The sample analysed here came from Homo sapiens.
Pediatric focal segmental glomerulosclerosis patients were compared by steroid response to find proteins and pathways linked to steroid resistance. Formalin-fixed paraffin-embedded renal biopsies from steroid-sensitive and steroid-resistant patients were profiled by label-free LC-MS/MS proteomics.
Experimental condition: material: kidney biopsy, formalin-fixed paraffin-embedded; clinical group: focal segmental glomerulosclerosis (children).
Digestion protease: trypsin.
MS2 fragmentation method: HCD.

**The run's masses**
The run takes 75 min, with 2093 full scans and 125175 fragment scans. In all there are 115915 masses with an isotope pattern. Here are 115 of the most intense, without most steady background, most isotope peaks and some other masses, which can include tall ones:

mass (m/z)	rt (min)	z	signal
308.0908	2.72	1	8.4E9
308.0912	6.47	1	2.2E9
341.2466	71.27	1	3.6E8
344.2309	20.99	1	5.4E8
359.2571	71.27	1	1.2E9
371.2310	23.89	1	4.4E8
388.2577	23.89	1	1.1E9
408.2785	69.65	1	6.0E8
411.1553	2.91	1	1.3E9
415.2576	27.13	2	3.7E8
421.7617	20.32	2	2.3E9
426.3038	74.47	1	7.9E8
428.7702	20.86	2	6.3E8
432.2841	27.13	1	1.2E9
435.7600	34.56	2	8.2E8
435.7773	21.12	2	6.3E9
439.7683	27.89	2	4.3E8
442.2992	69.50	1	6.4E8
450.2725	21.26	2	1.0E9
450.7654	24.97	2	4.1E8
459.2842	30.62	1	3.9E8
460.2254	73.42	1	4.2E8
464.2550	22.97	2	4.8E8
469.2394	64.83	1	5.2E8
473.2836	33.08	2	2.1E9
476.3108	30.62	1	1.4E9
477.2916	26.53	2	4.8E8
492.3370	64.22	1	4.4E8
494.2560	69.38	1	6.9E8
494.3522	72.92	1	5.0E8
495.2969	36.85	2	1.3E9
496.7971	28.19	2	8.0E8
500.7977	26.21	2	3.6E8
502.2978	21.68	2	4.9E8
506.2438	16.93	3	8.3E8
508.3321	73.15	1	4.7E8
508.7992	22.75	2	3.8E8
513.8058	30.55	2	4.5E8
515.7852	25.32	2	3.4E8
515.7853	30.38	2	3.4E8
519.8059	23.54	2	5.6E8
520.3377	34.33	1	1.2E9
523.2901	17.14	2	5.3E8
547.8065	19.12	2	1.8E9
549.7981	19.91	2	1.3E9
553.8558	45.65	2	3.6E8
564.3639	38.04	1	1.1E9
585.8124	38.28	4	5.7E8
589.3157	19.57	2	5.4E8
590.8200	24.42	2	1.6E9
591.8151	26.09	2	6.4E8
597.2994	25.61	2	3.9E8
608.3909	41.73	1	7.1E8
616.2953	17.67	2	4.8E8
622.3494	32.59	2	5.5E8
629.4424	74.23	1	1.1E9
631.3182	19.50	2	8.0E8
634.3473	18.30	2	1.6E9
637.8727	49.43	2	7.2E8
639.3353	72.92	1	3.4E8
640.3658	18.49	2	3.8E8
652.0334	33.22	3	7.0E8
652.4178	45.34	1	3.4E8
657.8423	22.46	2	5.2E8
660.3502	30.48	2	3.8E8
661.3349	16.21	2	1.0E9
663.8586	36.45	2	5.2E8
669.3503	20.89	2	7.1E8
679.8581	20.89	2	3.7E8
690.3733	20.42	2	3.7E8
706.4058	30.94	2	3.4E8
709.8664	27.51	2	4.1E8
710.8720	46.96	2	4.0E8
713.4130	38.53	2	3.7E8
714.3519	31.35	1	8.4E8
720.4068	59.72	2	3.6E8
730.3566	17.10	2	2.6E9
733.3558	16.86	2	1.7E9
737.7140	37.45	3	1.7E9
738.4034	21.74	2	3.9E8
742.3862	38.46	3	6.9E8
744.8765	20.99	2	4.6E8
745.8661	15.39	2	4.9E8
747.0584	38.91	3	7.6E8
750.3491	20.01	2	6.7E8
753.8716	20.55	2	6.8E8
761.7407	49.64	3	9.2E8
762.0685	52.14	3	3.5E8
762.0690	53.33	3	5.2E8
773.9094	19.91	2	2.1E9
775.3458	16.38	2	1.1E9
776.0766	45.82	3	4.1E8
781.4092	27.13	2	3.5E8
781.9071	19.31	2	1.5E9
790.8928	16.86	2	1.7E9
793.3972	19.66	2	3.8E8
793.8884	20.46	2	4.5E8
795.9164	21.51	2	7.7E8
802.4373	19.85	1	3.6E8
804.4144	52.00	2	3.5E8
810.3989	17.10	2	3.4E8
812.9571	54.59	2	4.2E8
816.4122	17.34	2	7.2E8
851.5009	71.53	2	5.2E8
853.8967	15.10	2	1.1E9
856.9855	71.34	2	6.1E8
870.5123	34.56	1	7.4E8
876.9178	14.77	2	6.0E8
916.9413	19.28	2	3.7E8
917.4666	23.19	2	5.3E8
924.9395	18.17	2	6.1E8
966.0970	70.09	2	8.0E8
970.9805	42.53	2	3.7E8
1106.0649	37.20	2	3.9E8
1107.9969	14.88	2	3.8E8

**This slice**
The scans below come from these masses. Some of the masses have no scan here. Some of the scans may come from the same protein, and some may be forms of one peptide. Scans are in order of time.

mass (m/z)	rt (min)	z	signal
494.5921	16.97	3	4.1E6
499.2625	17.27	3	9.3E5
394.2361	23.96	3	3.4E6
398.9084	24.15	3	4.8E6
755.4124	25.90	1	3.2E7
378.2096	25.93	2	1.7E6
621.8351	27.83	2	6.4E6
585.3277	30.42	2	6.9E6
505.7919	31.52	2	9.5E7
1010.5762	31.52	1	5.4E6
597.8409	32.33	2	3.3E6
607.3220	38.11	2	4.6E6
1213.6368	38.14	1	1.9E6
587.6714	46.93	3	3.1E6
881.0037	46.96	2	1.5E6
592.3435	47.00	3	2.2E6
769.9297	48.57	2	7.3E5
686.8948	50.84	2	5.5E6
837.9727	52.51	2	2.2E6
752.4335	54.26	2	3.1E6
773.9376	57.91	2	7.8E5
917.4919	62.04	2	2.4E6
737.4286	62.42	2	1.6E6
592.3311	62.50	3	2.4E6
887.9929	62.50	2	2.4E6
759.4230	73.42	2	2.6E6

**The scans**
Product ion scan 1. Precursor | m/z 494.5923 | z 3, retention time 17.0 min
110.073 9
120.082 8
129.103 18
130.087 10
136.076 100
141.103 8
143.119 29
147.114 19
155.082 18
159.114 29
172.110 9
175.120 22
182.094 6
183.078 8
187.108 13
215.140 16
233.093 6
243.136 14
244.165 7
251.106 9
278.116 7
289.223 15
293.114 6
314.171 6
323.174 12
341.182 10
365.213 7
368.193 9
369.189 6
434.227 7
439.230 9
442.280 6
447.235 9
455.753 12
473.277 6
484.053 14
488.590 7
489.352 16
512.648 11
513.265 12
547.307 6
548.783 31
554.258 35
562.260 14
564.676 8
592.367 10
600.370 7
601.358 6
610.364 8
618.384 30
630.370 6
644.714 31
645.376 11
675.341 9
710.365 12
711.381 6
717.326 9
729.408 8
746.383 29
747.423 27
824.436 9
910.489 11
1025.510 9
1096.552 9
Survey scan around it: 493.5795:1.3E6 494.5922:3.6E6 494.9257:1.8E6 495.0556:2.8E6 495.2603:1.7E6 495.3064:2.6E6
Leading candidate: QASVADYEETVK[+14.0157]K (prob. 90%)
Source protein: Alpha-aminoadipic semialdehyde dehydrogenase (ALDH7A1, P49419)
Ions assigned:
y1-H2O+: 129.103
y1-NH3+: 130.087
Imm-Y: 136.076
y1+: 147.114
internal SV-CO: 159.114
a2+: 172.110
b2-H2O+: 182.094
b2-NH3+: 183.078
internal SV: 187.108
y2+: 289.223
internal YE: 293.114
y6-H2O++: 365.213
b4-H2O+: 368.193
b5-H2O+: 439.230
y7-NH3++: 447.235
y7++: 455.753
prec-H2O+++: 488.590
y8++: 513.265
y9++: 548.783
b6-H2O+: 554.258
y5-H2O+: 600.370
y5-NH3+: 601.358
y5+: 618.384
b7-H2O+: 717.326
y6-H2O+: 729.408
y6+: 747.423
y7+: 910.489
y8+: 1025.510
y9+: 1096.552

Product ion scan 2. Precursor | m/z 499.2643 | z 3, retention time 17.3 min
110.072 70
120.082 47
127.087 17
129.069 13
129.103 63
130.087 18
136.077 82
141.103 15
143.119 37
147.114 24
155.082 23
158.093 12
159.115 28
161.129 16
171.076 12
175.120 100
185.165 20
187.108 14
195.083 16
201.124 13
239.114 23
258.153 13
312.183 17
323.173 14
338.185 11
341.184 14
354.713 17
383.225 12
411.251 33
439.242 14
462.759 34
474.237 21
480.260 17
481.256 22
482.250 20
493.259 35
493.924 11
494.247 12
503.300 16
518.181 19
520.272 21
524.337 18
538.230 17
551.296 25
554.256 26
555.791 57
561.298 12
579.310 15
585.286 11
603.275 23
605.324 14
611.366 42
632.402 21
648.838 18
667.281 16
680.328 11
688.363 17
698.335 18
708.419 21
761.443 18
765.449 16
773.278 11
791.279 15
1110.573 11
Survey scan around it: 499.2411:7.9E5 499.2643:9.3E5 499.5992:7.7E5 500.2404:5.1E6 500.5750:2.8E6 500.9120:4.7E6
Against scan 1, the neutral mass is about 14.02 Da heavier. Recurring here: that scan's y1+. Shifted by that mass, divided by the ion's charge: scan 1's y5+ to 632.402, y6+ to 761.443, y7++ to 462.759, y8++ to 520.272, y9+ to 1110.573.
Leading candidate: QASVADYEETVK[+28.0313]K (prob. 85%)
Source protein: Alpha-aminoadipic semialdehyde dehydrogenase (ALDH7A1, P49419)
Ions assigned:
y1-H2O+: 129.103
y1-NH3+: 130.087
Imm-Y: 136.077
y1+: 147.114
y7++: 462.759
prec-H2O+++: 493.259
y8++: 520.272
b6-H2O+: 554.256
y9++: 555.791
y10++: 605.324
y5+: 632.402
y11++: 648.838
y6+: 761.443
y9+: 1110.573

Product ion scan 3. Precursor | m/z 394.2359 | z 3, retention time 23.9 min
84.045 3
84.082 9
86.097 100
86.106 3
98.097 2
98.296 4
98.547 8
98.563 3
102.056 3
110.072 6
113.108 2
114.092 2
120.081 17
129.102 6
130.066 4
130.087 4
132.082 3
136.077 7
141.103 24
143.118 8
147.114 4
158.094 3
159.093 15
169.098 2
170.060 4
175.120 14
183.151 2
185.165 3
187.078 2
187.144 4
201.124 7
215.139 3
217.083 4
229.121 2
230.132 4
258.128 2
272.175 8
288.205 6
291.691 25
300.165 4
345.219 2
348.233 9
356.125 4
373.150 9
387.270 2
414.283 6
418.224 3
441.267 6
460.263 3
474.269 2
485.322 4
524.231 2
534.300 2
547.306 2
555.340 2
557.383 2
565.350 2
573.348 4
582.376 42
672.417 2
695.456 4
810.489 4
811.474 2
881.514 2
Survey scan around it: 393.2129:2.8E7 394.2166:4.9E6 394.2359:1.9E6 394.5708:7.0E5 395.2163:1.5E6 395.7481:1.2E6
Leading candidate: IWADIPAPK[+14.0157]R (prob. 90%)
Source protein: Alpha-aminoadipic semialdehyde dehydrogenase (ALDH7A1, P49419)
Ions assigned:
Imm-L/I: 86.097
internal PA-CO: 141.103
y1-NH3+: 158.094
Imm-W: 159.093
internal PA: 169.098
y1+: 175.120
internal DI-CO: 201.124
internal DI: 229.121
a2+: 272.175
y5++: 291.691
b2+: 300.165
y6++: 348.233
internal WAD: 373.150
y3+: 414.283
y8++: 441.267
y4+: 485.322
y9++: 534.300
y5-NH3+: 565.350
y5+: 582.376
y6+: 695.456
y7+: 810.489
y8+: 881.514

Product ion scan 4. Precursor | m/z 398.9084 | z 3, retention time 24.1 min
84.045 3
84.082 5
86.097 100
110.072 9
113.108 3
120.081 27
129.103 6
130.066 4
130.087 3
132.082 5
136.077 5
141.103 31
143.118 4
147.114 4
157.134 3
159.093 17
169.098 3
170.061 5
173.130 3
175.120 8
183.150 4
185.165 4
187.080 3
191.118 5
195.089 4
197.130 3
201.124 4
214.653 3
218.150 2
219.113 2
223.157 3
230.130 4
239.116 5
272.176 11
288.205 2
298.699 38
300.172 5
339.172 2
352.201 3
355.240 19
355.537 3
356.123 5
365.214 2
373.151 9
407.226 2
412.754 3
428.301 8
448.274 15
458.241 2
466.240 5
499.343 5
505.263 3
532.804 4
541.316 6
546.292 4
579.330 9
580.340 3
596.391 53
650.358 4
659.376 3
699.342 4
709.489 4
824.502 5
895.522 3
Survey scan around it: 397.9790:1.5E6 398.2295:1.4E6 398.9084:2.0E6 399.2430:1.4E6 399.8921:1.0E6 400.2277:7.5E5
Against scan 3, the neutral mass is about 14.02 Da heavier. Shared peaks include that scan's b2+ and y1+. Shifted by that mass, divided by the ion's charge: scan 3's y3+ to 428.301, y4+ to 499.343, y5+ to 596.391, y5++ to 298.699, y6++ to 355.240.
Leading candidate: IWADIPAPK[+28.0313]R (prob. 90%)
Source protein: Alpha-aminoadipic semialdehyde dehydrogenase (ALDH7A1, P49419)
Ions assigned:
Imm-L/I: 86.097
internal PA-CO: 141.103
Imm-W: 159.093
internal PA: 169.098
y1+: 175.120
y3++: 214.653
a2+: 272.176
y5++: 298.699
b2+: 300.172
y6++: 355.240
internal WAD: 373.151
y7++: 412.754
y3+: 428.301
y8++: 448.274
y4+: 499.343
y9-NH3++: 532.804
y9++: 541.316
y5+: 596.391
y7+: 824.502

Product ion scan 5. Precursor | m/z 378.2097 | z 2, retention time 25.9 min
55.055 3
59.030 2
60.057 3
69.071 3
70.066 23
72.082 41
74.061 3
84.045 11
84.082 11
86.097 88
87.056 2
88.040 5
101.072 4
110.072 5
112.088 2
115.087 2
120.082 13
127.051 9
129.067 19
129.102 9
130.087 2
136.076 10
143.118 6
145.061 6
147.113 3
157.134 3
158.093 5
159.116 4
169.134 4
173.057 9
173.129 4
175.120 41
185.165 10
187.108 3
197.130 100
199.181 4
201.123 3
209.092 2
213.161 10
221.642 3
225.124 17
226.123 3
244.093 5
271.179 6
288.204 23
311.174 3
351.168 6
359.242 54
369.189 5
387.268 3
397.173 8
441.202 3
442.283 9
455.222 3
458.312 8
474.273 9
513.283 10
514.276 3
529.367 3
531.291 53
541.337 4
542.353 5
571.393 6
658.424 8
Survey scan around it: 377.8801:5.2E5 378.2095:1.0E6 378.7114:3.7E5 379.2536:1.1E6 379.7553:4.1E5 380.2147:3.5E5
Leading candidate: [-17.0265]-QIGDALR (prob. 98%)
Source protein: Alpha-aminoadipic semialdehyde dehydrogenase (ALDH7A1, P49419) (or a close relative)
Ions assigned:
a1+: 84.045
Imm-L/I: 86.097
Imm-D: 88.040
Imm-Q: 101.072
Imm-R-NH3: 112.088
internal GD-CO: 145.061
y1-NH3+: 158.093
internal GD: 173.057
y1+: 175.120
a2+: 197.130
b2+: 225.124
internal GDA: 244.093
y2-NH3+: 271.179
y2+: 288.204
y3+: 359.242
b4+: 397.173
y4+: 474.273
y5-H2O+: 513.283
y5+: 531.291

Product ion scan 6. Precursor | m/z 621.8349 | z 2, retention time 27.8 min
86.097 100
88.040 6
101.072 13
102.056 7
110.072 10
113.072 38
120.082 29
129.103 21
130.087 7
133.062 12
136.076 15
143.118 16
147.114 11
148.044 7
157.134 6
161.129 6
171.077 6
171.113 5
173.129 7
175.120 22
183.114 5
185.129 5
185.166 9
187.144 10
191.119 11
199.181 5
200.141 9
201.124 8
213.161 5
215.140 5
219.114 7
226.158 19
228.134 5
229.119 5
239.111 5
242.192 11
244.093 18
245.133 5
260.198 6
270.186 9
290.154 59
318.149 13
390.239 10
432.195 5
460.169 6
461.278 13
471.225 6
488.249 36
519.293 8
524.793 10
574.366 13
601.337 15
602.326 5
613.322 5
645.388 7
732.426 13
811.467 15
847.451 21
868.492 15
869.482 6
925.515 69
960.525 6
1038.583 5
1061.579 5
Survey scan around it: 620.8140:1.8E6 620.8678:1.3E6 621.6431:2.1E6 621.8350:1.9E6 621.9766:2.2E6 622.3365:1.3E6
Leading candidate: [+57.0215]-M[+15.9949]IGGPILPSER (prob. 65%)
Source protein: Alpha-aminoadipic semialdehyde dehydrogenase (ALDH7A1, P49419), if the peptide is right
Ions assigned:
Imm-L/I: 86.097
Imm-E: 102.056
internal IG-CO: 143.118
internal IG: 171.113
y1+: 175.120
internal IGG: 228.134
a2+: 290.154
b2+: 318.149
b4+: 432.195
y4-NH3+: 471.225
y4+: 488.249
y5+: 601.337
prec-NH3++: 613.322
y7+: 811.467
y8+: 868.492
y9+: 925.515

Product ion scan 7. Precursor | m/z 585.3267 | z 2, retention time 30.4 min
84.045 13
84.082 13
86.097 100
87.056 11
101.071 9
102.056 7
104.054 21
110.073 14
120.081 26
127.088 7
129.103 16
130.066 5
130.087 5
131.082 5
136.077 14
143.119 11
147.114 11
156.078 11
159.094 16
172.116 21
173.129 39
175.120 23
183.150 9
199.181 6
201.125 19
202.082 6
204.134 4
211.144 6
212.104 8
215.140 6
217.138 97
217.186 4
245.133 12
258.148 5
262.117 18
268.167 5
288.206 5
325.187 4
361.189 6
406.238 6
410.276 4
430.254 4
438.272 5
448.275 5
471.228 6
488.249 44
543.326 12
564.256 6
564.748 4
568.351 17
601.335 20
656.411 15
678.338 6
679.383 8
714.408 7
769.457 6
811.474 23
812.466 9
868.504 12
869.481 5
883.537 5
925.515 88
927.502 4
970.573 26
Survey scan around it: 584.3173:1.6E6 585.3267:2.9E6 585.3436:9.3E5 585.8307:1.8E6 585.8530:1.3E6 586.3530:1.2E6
Leading candidate: MIGGPILPSER (prob. 99%)
Source protein: Alpha-aminoadipic semialdehyde dehydrogenase (ALDH7A1, P49419)
Ions assigned:
Imm-E-H2O: 84.045
Imm-L/I: 86.097
Imm-E: 102.056
Imm-M: 104.054
y1+: 175.120
internal PI-CO: 183.150
internal PI: 211.144
internal GGP: 212.104
a2+: 217.138
b2+: 245.133
internal GPI: 268.167
internal IGGP: 325.187
y7++: 406.238
y4-NH3+: 471.228
y4+: 488.249
y5+: 601.335
y7+: 811.474
y8+: 868.504
y9+: 925.515
Likely co-fragmented peptide: TVSNLILTGPR/2 at m/z 585.85, with b2+ 201.125, y5+ 543.326, y6+ 656.411, y8+ 883.537, y9+ 970.573

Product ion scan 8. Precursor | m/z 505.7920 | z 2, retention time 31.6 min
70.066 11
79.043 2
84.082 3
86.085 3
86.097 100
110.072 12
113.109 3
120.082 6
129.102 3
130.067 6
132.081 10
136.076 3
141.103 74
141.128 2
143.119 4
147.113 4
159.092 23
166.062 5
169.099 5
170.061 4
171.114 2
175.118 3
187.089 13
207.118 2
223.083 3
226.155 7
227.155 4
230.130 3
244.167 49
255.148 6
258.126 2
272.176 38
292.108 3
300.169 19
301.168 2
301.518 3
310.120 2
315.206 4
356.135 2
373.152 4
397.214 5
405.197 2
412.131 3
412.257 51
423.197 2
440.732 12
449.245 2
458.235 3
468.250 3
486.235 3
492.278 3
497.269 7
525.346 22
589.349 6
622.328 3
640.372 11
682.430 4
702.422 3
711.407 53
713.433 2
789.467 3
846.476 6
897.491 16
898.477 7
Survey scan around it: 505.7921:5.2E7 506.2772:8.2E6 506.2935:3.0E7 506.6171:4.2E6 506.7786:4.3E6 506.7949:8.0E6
Compared with scan 3, this peptide measures about 170.12 Da lighter. Recurring here: that scan's b2+. Shifted by that mass: that scan's y3+ to 244.167 (y2+ here), y4+ to 315.206 (y3+ here), y5+ to 412.257 (y4+ here), y6+ to 525.346 (y5+ here), y7+ to 640.372 (y6+ here).
Leading candidate: IWADIPAPK (prob. 99%)
Source protein: Alpha-aminoadipic semialdehyde dehydrogenase (ALDH7A1, P49419)
Ions assigned:
Imm-P: 70.066
Imm-K-NH3: 84.082
Imm-L/I: 86.097
y1-H2O+: 129.102
internal PA-CO: 141.103
y1+: 147.113
Imm-W: 159.092
internal PA: 169.099
y2-H2O+: 226.155
internal WA-CO: 230.130
y2+: 244.167
internal WA: 258.126
a2+: 272.176
b2+: 300.169
y3+: 315.206
internal WAD: 373.152
y4+: 412.257
y8-NH3++: 440.732
y8++: 449.245
b4+: 486.235
prec-NH3++: 497.269
y5+: 525.346
y6+: 640.372
y7+: 711.407
y8+: 897.491

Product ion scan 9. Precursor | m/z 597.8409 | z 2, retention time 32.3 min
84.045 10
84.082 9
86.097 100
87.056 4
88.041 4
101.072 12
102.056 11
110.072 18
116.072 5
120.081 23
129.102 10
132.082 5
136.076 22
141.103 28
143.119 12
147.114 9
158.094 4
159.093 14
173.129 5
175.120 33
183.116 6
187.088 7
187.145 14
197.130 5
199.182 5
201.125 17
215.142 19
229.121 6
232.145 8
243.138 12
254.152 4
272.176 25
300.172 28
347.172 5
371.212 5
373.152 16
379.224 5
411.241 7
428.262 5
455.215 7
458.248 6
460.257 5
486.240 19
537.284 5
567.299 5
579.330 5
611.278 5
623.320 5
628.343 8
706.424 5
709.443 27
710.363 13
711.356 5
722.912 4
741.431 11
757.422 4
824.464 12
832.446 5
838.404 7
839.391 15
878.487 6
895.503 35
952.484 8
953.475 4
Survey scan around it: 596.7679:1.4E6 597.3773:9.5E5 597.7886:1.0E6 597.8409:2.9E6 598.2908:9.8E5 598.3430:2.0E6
Against scan 3, the neutral mass is about 13.98 Da heavier. Recurring here: scan 3's b2+ and y1+. Moved by the same mass: that scan's y3+ to 428.262, y6+ to 709.443, y7+ to 824.464, y8+ to 895.503.
Leading candidate: IWADIPAPK[+27.9949]R (prob. 90%)
Source protein: Alpha-aminoadipic semialdehyde dehydrogenase (ALDH7A1, P49419)
Ions assigned:
Imm-L/I: 86.097
Imm-D: 88.041
y1-NH3+: 158.094
Imm-W: 159.093
y1+: 175.120
internal DI-CO: 201.125
internal DI: 229.121
internal PK[+27.9949]: 254.152
a2+: 272.176
b2+: 300.172
b3+: 371.212
internal WAD: 373.152
y3-NH3+: 411.241
y3+: 428.262
b4+: 486.240
y5-NH3+: 579.330
y6+: 709.443
y7+: 824.464
y8-NH3+: 878.487
y8+: 895.503

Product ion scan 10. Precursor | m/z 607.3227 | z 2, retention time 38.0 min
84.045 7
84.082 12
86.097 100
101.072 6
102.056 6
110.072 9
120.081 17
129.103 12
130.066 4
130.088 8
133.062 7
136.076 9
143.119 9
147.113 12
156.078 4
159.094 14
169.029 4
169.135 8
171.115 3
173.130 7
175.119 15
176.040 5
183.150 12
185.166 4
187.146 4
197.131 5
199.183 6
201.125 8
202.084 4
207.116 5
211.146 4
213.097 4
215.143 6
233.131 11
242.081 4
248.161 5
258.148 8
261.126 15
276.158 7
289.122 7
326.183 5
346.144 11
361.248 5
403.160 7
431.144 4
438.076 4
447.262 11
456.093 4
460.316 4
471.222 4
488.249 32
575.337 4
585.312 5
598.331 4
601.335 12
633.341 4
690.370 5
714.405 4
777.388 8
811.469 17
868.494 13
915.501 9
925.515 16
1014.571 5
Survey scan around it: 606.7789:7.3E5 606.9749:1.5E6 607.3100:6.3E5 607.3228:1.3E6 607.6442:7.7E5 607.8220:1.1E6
Relative to scan 7, the neutral mass is about 43.99 Da heavier. Recurring here: scan 7's y1+, y4+, y5+, y7+, y8+ and y9+. Moved by the same mass: that scan's b2+ to 289.122.
Leading candidate: [+27.9949]-M[+15.9949]IGGPILPSER (prob. 90%)
Source protein: Alpha-aminoadipic semialdehyde dehydrogenase (ALDH7A1, P49419)
Ions assigned:
Imm-E-H2O: 84.045
Imm-L/I: 86.097
Imm-E: 102.056
internal IG-CO: 143.119
internal IG: 171.115
y1+: 175.119
b1+: 176.040
internal PI-CO: 183.150
internal PI: 211.146
a2+: 261.126
b2+: 289.122
b3+: 346.144
b4+: 403.160
y4-NH3+: 471.222
y4+: 488.249
y5+: 601.335
y6+: 714.405
y7+: 811.469
y8+: 868.494
y9+: 925.515

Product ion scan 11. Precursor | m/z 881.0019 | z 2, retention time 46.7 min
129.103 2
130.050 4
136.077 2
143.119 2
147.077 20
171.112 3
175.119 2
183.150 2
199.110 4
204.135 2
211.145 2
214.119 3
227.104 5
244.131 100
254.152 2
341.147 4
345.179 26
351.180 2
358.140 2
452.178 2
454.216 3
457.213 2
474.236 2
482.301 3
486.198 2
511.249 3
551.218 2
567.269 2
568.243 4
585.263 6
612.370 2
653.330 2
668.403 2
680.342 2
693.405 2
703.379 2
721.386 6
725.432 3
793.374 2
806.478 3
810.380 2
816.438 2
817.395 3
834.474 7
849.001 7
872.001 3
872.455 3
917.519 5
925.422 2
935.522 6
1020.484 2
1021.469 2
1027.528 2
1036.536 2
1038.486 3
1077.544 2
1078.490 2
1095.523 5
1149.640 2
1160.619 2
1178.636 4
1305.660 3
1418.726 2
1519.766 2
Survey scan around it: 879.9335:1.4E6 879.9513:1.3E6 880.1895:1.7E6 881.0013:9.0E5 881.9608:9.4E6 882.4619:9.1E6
Leading candidate: EK[+14.0157]IQVLGSLVSLEM[+15.9949]GK (prob. 25%) or E[+14.0157]KIQVLGSLVSLEM[+15.9949]GK (prob. 5%)
The peaks do not settle the modification site.
Source protein: Alpha-aminoadipic semialdehyde dehydrogenase (ALDH7A1, P49419), if the peptide is right
Ions assigned (best match):
y1-H2O+: 129.103
y2+: 204.135
b2-H2O+: 254.152
b5+: 612.370
y6+: 680.342
prec-CH4SO++: 849.001
prec-H2O++: 872.001
y10+: 1036.536
y11+: 1149.640

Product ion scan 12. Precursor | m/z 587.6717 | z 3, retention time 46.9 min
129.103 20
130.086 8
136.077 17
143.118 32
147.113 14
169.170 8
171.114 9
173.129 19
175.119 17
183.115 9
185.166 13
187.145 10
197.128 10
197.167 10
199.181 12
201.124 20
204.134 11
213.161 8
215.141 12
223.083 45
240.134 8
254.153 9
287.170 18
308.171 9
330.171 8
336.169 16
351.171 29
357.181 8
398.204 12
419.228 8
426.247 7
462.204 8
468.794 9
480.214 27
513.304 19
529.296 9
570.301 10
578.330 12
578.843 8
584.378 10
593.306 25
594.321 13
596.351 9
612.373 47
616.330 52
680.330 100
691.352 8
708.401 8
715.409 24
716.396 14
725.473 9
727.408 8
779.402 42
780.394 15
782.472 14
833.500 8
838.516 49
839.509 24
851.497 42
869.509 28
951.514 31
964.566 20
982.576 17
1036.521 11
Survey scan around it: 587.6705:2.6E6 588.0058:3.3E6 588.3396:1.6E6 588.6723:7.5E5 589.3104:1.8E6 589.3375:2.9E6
Leading candidate: EK[+14.0157]IQVLGSLVSLEM[+15.9949]GK (prob. 65%) or E[+14.0157]KIQVLGSLVSLEM[+15.9949]GK (prob. 25%)
The peaks do not settle the modification site.
Source protein: Alpha-aminoadipic semialdehyde dehydrogenase (ALDH7A1, P49419)
Ions assigned (best match):
y1-H2O+: 129.103
y1-NH3+: 130.086
internal LG-CO: 143.118
y1+: 147.113
internal LG: 171.114
internal SL-CO: 173.129
internal SL-H2O: 183.115
internal VL-CO: 185.166
internal SL: 201.124
y2+: 204.134
internal VL: 213.161
b2-H2O+: 254.153
y3-CH4SO+: 287.170
y3+: 351.171
y4-H2O+: 462.204
y4+: 480.214
b4+: 513.304
y5-CH4SO+: 529.296
a5+: 584.378
b5+: 612.373
y12-NH3++: 616.330
y6+: 680.330
y7+: 779.402
b7+: 782.472
b8-H2O+: 851.497
b8+: 869.509

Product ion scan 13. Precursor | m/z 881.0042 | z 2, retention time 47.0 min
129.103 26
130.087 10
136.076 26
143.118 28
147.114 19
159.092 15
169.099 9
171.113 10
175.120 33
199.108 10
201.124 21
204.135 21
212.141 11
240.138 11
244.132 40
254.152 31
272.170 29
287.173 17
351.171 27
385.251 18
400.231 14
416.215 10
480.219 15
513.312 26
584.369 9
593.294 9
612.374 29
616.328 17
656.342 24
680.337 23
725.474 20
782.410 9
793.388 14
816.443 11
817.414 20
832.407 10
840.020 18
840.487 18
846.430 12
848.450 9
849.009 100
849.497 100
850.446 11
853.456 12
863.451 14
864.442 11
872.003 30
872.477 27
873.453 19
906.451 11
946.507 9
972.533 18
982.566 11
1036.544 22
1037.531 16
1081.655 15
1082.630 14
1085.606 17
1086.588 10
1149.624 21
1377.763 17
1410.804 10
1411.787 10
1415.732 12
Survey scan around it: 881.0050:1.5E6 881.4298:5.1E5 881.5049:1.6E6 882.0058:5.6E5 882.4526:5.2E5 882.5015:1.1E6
Leading candidate: EK[+14.0157]IQVLGSLVSLEM[+15.9949]GK (prob. 65%) or E[+14.0157]KIQVLGSLVSLEM[+15.9949]GK (prob. 25%)
The peaks do not settle the modification site.
Source protein: Alpha-aminoadipic semialdehyde dehydrogenase (ALDH7A1, P49419)
Ions assigned (best match):
y1-H2O+: 129.103
y1-NH3+: 130.087
y1+: 147.114
y2+: 204.135
b2-H2O+: 254.152
y3-CH4SO+: 287.173
y3+: 351.171
b3+: 385.251
y4-CH4SO+: 416.215
y4+: 480.219
b4+: 513.312
y5+: 593.294
b5+: 612.374
y12-NH3++: 616.328
y6+: 680.337
prec-H2O++: 872.003
prec-NH3++: 872.477
y10+: 1036.544
b10+: 1081.655
y11+: 1149.624
b13+: 1410.804

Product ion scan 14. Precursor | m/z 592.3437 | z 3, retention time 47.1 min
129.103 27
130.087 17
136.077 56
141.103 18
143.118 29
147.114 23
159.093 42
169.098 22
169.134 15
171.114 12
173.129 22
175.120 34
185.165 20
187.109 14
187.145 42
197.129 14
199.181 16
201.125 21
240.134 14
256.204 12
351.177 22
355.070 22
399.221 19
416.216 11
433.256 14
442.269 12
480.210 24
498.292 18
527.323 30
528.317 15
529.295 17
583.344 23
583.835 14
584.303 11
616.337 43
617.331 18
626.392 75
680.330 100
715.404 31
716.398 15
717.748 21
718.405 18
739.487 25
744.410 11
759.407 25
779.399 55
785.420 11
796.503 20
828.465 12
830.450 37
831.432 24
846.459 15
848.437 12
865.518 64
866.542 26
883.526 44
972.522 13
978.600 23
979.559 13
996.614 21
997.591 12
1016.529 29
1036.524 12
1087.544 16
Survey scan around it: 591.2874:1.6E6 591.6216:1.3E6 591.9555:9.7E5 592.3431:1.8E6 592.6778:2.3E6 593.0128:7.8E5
Leading candidate: EK[+28.0313]IQVLGSLVSLEM[+15.9949]GK (prob. 65%)
Source protein: Alpha-aminoadipic semialdehyde dehydrogenase (ALDH7A1, P49419), if the peptide is right
Ions assigned:
y1-H2O+: 129.103
y1-NH3+: 130.087
internal LG-CO: 143.118
y1+: 147.114
internal LG: 171.114
internal SL-CO: 173.129
y2-NH3+: 187.109
internal SL: 201.125
y3+: 351.177
y4-CH4SO+: 416.216
b8-H2O++: 433.256
b8++: 442.269
y4+: 480.210
b4+: 527.323
b11-NH3++: 583.344
y12-NH3++: 616.337
b5+: 626.392
y6+: 680.330
y7-CH4SO+: 715.404
b6+: 739.487
y7+: 779.399
b7+: 796.503
b8-H2O+: 865.518
b8+: 883.526
b9-H2O+: 978.600
b9+: 996.614
y10+: 1036.524

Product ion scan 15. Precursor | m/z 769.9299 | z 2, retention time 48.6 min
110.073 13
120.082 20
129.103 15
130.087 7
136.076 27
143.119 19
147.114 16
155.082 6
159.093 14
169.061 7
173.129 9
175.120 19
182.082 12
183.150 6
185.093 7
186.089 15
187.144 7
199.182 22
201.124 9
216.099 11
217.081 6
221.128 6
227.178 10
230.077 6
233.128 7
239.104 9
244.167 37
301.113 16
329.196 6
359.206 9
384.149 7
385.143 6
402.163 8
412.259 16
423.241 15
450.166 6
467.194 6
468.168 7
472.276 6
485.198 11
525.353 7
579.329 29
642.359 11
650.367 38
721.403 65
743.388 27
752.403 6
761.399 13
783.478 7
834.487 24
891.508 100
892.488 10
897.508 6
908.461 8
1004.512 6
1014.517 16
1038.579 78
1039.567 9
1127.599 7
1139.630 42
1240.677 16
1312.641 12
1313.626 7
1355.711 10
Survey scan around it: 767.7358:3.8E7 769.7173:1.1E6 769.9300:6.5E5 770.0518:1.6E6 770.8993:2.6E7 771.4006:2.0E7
Leading candidate: EAWK[+14.0157]IWADIPAPK (prob. 25%) or E[+14.0157]AWKIWADIPAPK (prob. 10%)
The peaks do not settle the modification site.
Source protein: Alpha-aminoadipic semialdehyde dehydrogenase (ALDH7A1, P49419), if the peptide is right
Ions assigned (best match):
y1-H2O+: 129.103
y1-NH3+: 130.087
y1+: 147.114
Imm-W: 159.093
y2+: 244.167
y4+: 412.259
b5+: 642.359
b8+: 1014.517
b9+: 1127.599

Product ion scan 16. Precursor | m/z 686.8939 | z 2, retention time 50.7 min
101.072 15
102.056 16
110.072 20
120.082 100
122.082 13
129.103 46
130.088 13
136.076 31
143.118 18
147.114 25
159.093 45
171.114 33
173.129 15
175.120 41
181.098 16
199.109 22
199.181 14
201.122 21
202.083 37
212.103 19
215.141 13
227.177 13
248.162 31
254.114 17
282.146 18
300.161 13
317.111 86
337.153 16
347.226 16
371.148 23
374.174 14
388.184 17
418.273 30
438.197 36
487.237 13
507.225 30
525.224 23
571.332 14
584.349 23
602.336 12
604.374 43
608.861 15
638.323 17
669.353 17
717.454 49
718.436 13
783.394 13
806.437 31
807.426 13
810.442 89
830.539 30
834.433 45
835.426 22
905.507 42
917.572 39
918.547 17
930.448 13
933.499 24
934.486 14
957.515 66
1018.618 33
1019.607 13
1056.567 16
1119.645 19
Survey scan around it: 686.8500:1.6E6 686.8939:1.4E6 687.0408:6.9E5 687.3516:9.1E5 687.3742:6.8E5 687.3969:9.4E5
Leading candidate: [+27.9949]-GAPTTSLISVAVTK (prob. 85%)
Source protein: Alpha-aminoadipic semialdehyde dehydrogenase (ALDH7A1, P49419)
Ions assigned:
y1-H2O+: 129.103
y1-NH3+: 130.088
y1+: 147.114
y2+: 248.162
b3+: 254.114
b4-H2O+: 337.153
y3+: 347.226
y4+: 418.273
b5-H2O+: 438.197
y6+: 604.374
y12++: 608.861
b7-H2O+: 638.323
y7+: 717.454
y8+: 830.539
y9+: 917.572
y10+: 1018.618

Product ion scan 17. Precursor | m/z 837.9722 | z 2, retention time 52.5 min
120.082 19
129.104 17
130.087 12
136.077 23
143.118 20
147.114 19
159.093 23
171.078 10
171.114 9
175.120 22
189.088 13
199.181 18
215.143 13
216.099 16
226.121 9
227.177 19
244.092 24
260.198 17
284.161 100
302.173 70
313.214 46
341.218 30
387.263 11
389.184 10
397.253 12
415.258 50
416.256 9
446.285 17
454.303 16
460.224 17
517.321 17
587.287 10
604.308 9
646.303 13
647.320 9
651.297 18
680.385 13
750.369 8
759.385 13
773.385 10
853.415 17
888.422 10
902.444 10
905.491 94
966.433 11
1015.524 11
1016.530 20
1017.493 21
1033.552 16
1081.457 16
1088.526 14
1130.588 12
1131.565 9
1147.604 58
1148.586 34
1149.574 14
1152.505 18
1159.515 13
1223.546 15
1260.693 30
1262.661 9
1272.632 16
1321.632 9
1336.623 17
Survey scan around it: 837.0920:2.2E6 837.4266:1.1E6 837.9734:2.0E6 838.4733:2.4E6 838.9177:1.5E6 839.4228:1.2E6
Leading candidate: STLLINQPQYAWLK (prob. 99%)
Source protein: Alpha-aminoadipic semialdehyde dehydrogenase (ALDH7A1, P49419)
Ions assigned:
y1-H2O+: 129.104
y1-NH3+: 130.087
Imm-Y: 136.077
y1+: 147.114
Imm-W: 159.093
b2-H2O+: 171.078
b2+: 189.088
internal LL-CO: 199.181
internal TL: 215.143
internal QP: 226.121
internal LL: 227.177
y2+: 260.198
b3-H2O+: 284.161
b3+: 302.173
internal LIN: 341.218
a4+: 387.263
internal PQY: 389.184
b4-H2O+: 397.253
b4+: 415.258
y3+: 446.285
internal LLIN: 454.303
internal PQYA: 460.224
y4+: 517.321
internal PQYAW: 646.303
y5+: 680.385
internal PQYAWL: 759.385
y7+: 905.491
y8-NH3+: 1016.530
y8+: 1033.552
y9-NH3+: 1130.588
y9+: 1147.604
y10+: 1260.693

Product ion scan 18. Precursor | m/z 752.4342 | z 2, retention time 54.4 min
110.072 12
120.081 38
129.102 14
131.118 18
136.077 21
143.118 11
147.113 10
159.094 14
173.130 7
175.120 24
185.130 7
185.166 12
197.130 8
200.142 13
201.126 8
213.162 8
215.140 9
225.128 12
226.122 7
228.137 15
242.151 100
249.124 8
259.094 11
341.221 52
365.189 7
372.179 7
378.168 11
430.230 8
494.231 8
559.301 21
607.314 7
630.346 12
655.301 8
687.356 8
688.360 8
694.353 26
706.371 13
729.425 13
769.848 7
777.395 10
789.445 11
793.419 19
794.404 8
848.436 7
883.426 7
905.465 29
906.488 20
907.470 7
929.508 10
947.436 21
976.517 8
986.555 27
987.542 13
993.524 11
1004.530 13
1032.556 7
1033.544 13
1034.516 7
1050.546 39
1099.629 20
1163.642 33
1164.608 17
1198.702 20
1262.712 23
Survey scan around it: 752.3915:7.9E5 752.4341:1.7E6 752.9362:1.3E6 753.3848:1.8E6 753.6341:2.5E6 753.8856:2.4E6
Leading candidate: IQVLGSLVSLEM[+15.9949]GK[+14.0157] (prob. 30%) or IQVLGSLVSLE[+14.0157]M[+15.9949]GK (prob. 25%)
The peaks do not settle the modification site.
Source protein: Alpha-aminoadipic semialdehyde dehydrogenase (ALDH7A1, P49419), if the peptide is right
Ions assigned (best match):
y1-H2O+: 143.118
y2-H2O+: 200.142
y2-NH3+: 201.126
b2-NH3+: 225.128
b2+: 242.151
b3+: 341.221
y3+: 365.189
y4-CH4SO+: 430.230
y4+: 494.231
y5+: 607.314
y6-CH4SO+: 630.346
y6+: 694.353
y7+: 793.419
y8+: 906.488
y9-NH3+: 976.517
y10-CH4SO+: 986.555
y9+: 993.524
y10-H2O+: 1032.556
y10-NH3+: 1033.544
y10+: 1050.546
y11+: 1163.642
y12+: 1262.712

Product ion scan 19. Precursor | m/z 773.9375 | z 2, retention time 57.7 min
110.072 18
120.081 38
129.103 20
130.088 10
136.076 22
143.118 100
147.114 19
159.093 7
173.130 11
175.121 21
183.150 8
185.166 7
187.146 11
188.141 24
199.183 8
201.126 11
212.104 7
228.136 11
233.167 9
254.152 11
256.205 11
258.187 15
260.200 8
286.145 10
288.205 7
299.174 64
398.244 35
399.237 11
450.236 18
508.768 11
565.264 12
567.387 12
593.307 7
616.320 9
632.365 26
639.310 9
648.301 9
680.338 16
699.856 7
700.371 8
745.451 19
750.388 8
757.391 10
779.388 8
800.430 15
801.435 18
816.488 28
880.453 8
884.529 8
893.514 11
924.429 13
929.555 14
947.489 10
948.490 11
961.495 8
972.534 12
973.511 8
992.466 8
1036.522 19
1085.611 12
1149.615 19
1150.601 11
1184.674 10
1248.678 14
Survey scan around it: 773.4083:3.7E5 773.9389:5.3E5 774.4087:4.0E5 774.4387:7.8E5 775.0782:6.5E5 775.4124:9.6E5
Leading candidate: [+57.0215]-IQVLGSLVSLEM[+15.9949]GK (prob. 70%)
Source protein: Alpha-aminoadipic semialdehyde dehydrogenase (ALDH7A1, P49419), if the peptide is right
Ions assigned:
y1-H2O+: 129.103
y1-NH3+: 130.088
a1+: 143.118
y1+: 147.114
b2+: 299.174
b3+: 398.244
y5+: 593.307
y6+: 680.338
y7+: 779.388
y9-H2O+: 961.495
y10+: 1036.522
y11+: 1149.615
y12+: 1248.678

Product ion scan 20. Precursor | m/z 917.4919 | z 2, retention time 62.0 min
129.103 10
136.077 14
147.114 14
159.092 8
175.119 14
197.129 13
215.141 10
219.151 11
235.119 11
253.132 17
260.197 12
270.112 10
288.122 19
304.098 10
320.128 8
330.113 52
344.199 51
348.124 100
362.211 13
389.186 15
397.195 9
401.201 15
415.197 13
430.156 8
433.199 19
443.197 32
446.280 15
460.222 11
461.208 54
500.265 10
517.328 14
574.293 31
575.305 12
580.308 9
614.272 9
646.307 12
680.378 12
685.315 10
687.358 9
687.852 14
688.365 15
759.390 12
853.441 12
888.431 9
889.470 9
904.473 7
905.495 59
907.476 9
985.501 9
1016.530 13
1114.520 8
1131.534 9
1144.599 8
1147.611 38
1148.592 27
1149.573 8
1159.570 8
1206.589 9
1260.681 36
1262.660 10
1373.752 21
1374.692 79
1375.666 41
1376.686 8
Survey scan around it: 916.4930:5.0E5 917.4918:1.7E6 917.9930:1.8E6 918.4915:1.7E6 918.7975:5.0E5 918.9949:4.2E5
Relative to scan 17, this peptide measures about 159.04 Da heavier. Shared peaks include scan 17's y1+, y2+, y3+, y5+, y7+, y9+ and y10+. Shifted by that mass: that scan's b2+ to 348.124 (b3+ here), b3+ to 461.208 (b4+ here), b4+ to 574.293 (b5+ here).
Leading candidate: [+27.9949]-MSTLLINQPQYAWLK (prob. 85%)
Source protein: Alpha-aminoadipic semialdehyde dehydrogenase (ALDH7A1, P49419)
Ions assigned:
y1-H2O+: 129.103
Imm-Y: 136.077
y1+: 147.114
Imm-W: 159.092
internal TL-H2O: 197.129
internal TL: 215.141
y2+: 260.197
a3+: 320.128
b3-H2O+: 330.113
b3+: 348.124
internal PQY: 389.186
b4-H2O+: 443.197
y3+: 446.280
internal PQYA: 460.222
b4+: 461.208
b5+: 574.293
y5+: 680.378
internal PQYAWL: 759.390
y7+: 905.495
y8-NH3+: 1016.530
y9+: 1147.611
y10+: 1260.681
y11+: 1373.752

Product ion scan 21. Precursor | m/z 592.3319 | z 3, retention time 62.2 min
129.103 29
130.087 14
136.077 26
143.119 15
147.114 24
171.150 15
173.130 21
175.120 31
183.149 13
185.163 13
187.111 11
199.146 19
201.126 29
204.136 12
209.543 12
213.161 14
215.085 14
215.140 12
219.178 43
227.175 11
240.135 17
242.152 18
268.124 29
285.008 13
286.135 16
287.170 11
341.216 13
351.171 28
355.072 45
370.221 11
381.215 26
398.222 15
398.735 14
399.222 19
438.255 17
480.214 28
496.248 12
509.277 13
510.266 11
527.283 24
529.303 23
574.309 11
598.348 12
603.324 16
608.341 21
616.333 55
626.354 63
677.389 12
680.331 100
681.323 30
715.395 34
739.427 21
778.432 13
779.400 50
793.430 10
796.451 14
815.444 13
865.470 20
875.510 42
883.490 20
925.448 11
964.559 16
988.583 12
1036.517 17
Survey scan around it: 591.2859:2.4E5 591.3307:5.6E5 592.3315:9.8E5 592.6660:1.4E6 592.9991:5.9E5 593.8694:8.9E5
Leading candidate: [+27.9949]-EKIQVLGSLVSLEM[+15.9949]GK (prob. 85%)
Source protein: Alpha-aminoadipic semialdehyde dehydrogenase (ALDH7A1, P49419)
Ions assigned:
y1-H2O+: 129.103
y1-NH3+: 130.087
y1+: 147.114
internal VL-CO: 185.163
y2-NH3+: 187.111
y2+: 204.136
internal VL: 213.161
internal IQ: 242.152
b2-H2O+: 268.124
b2+: 286.135
y3-CH4SO+: 287.170
y3+: 351.171
b6++: 370.221
b3-H2O+: 381.215
b7++: 398.735
b3+: 399.222
y4+: 480.214
b4-H2O+: 509.277
b4-NH3+: 510.266
b4+: 527.283
y5-CH4SO+: 529.303
b5-H2O+: 608.341
y12-NH3++: 616.333
b5+: 626.354
y6+: 680.331
b6+: 739.427
b7-H2O+: 778.432
y7+: 779.400
b7+: 796.451
b8-H2O+: 865.470
b8+: 883.490
y10+: 1036.517

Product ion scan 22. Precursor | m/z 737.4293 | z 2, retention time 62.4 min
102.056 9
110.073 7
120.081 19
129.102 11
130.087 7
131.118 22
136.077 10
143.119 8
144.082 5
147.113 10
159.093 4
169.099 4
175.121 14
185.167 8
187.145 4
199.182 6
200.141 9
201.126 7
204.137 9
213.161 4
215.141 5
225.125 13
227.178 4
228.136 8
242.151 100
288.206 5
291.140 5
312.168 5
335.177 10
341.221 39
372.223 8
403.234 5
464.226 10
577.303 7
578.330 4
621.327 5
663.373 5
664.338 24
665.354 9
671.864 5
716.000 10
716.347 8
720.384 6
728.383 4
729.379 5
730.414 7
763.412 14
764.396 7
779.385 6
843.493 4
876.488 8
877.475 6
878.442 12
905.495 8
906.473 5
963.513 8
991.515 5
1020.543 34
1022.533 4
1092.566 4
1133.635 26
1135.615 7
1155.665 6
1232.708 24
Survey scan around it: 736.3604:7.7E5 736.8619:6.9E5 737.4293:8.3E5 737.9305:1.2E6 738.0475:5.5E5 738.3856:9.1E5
Leading candidate: IQVLGSLVSLEMGK (prob. 99%)
Source protein: Alpha-aminoadipic semialdehyde dehydrogenase (ALDH7A1, P49419)
Ions assigned:
Imm-E: 102.056
y1-H2O+: 129.102
y1-NH3+: 130.087
y1+: 147.113
internal VL-CO: 185.167
internal QV-CO: 200.141
internal SL: 201.126
y2+: 204.137
internal VL: 213.161
b2-NH3+: 225.125
internal QV: 228.136
b2+: 242.151
y3+: 335.177
b3+: 341.221
y4+: 464.226
y5+: 577.303
y6+: 664.338
y13-H2O++: 671.864
y7+: 763.412
y8+: 876.488
y9+: 963.513
y10+: 1020.543
y11+: 1133.635
y12+: 1232.708

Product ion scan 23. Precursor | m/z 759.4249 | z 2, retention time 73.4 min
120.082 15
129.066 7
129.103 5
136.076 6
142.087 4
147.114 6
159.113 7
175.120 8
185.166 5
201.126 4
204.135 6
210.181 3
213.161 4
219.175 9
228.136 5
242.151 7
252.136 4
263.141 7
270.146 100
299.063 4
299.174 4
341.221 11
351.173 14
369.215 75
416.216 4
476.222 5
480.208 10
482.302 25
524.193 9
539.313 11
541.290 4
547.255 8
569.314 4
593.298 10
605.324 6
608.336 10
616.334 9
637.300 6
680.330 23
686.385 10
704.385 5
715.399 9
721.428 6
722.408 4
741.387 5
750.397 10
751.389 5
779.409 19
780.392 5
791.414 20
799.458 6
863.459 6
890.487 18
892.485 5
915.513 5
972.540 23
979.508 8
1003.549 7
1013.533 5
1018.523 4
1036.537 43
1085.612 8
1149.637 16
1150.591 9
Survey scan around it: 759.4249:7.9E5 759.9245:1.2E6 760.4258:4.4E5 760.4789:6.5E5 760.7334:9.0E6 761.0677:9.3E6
Against scan 21, the neutral mass is about 257.14 Da lighter. Shared peaks include scan 21's y1+, y2+, y3+, y4+, y6+, y7+ and y10+. Moved by the same mass: scan 21's b3+ to 142.087 (b1+ here), b4+ to 270.146 (b2+ here), b5+ to 369.215 (b3+ here), b7+ to 539.313 (b5+ here).
Leading candidate: [+27.9949]-IQVLGSLVSLEM[+15.9949]GK (prob. 90%)
Source protein: Alpha-aminoadipic semialdehyde dehydrogenase (ALDH7A1, P49419)
Ions assigned:
y1-H2O+: 129.103
b1+: 142.087
y1+: 147.114
internal VL-CO: 185.166
internal SL: 201.126
y2+: 204.135
internal VL: 213.161
internal QV: 228.136
a2+: 242.151
b2-H2O+: 252.136
b2+: 270.146
a3+: 341.221
y3+: 351.173
b3+: 369.215
y4-CH4SO+: 416.216
y4+: 480.208
b4+: 482.302
b5+: 539.313
y5+: 593.298
b6-H2O+: 608.336
y12-NH3++: 616.334
y6+: 680.330
y7-CH4SO+: 715.399
b7-H2O+: 721.428
b7-NH3+: 722.408
y7+: 779.409
y8+: 892.485
y9-CH4SO+: 915.513
y10-CH4SO+: 972.540
y9+: 979.508
y10-H2O+: 1018.523
y10+: 1036.537
y11+: 1149.637

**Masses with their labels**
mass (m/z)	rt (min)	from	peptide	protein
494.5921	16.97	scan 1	QASVADYEETVK[+14.0157]K	ALDH7A1
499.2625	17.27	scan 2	QASVADYEETVK[+28.0313]K	ALDH7A1
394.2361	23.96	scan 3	IWADIPAPK[+14.0157]R	ALDH7A1
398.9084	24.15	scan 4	IWADIPAPK[+28.0313]R	ALDH7A1
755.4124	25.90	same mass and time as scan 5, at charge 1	[-17.0265]-QIGDALR	ALDH7A1 (or a close relative)
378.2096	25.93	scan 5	[-17.0265]-QIGDALR	ALDH7A1 (or a close relative)
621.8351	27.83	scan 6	[+57.0215]-M[+15.9949]IGGPILPSER (uncertain)	ALDH7A1, if the peptide is right
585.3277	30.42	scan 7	MIGGPILPSER	ALDH7A1
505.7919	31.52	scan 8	IWADIPAPK	ALDH7A1
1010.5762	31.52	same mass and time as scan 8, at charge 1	IWADIPAPK	ALDH7A1
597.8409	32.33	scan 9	IWADIPAPK[+27.9949]R	ALDH7A1
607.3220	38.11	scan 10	[+27.9949]-M[+15.9949]IGGPILPSER	ALDH7A1
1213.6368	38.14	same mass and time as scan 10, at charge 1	[+27.9949]-M[+15.9949]IGGPILPSER	ALDH7A1
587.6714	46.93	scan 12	EK[+14.0157]IQVLGSLVSLEM[+15.9949]GK (site uncertain)	ALDH7A1
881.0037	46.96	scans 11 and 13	EK[+14.0157]IQVLGSLVSLEM[+15.9949]GK (site uncertain)	ALDH7A1
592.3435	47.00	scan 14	EK[+28.0313]IQVLGSLVSLEM[+15.9949]GK (uncertain)	ALDH7A1, if the peptide is right
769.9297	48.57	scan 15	EAWK[+14.0157]IWADIPAPK (only a guess)	ALDH7A1, if the peptide is right
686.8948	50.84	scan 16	[+27.9949]-GAPTTSLISVAVTK	ALDH7A1
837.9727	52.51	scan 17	STLLINQPQYAWLK	ALDH7A1
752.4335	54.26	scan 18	IQVLGSLVSLEM[+15.9949]GK[+14.0157] (only a guess)	ALDH7A1, if the peptide is right
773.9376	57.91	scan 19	[+57.0215]-IQVLGSLVSLEM[+15.9949]GK (uncertain)	ALDH7A1, if the peptide is right
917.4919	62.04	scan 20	[+27.9949]-MSTLLINQPQYAWLK	ALDH7A1
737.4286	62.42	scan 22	IQVLGSLVSLEMGK	ALDH7A1
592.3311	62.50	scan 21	[+27.9949]-EKIQVLGSLVSLEM[+15.9949]GK	ALDH7A1
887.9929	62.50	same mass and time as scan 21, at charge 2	[+27.9949]-EKIQVLGSLVSLEM[+15.9949]GK	ALDH7A1
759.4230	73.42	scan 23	[+27.9949]-IQVLGSLVSLEM[+15.9949]GK	ALDH7A1

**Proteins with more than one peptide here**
- Scans 1, 2, 3, 4, 5, 7, 8, 9, 10, 12, 13, 16, 17, 20, 21, 22 and 23: 10 peptides of Alpha-aminoadipic semialdehyde dehydrogenase (ALDH7A1, P49419). These scans cover residues 29-43, 82-94, 101-110, 116-138, 163-173 and 219-232 of its 539 residues. 1 of the peptides could also come from a close relative. Scans 6, 11, 14, 15, 18 and 19 may belong here too.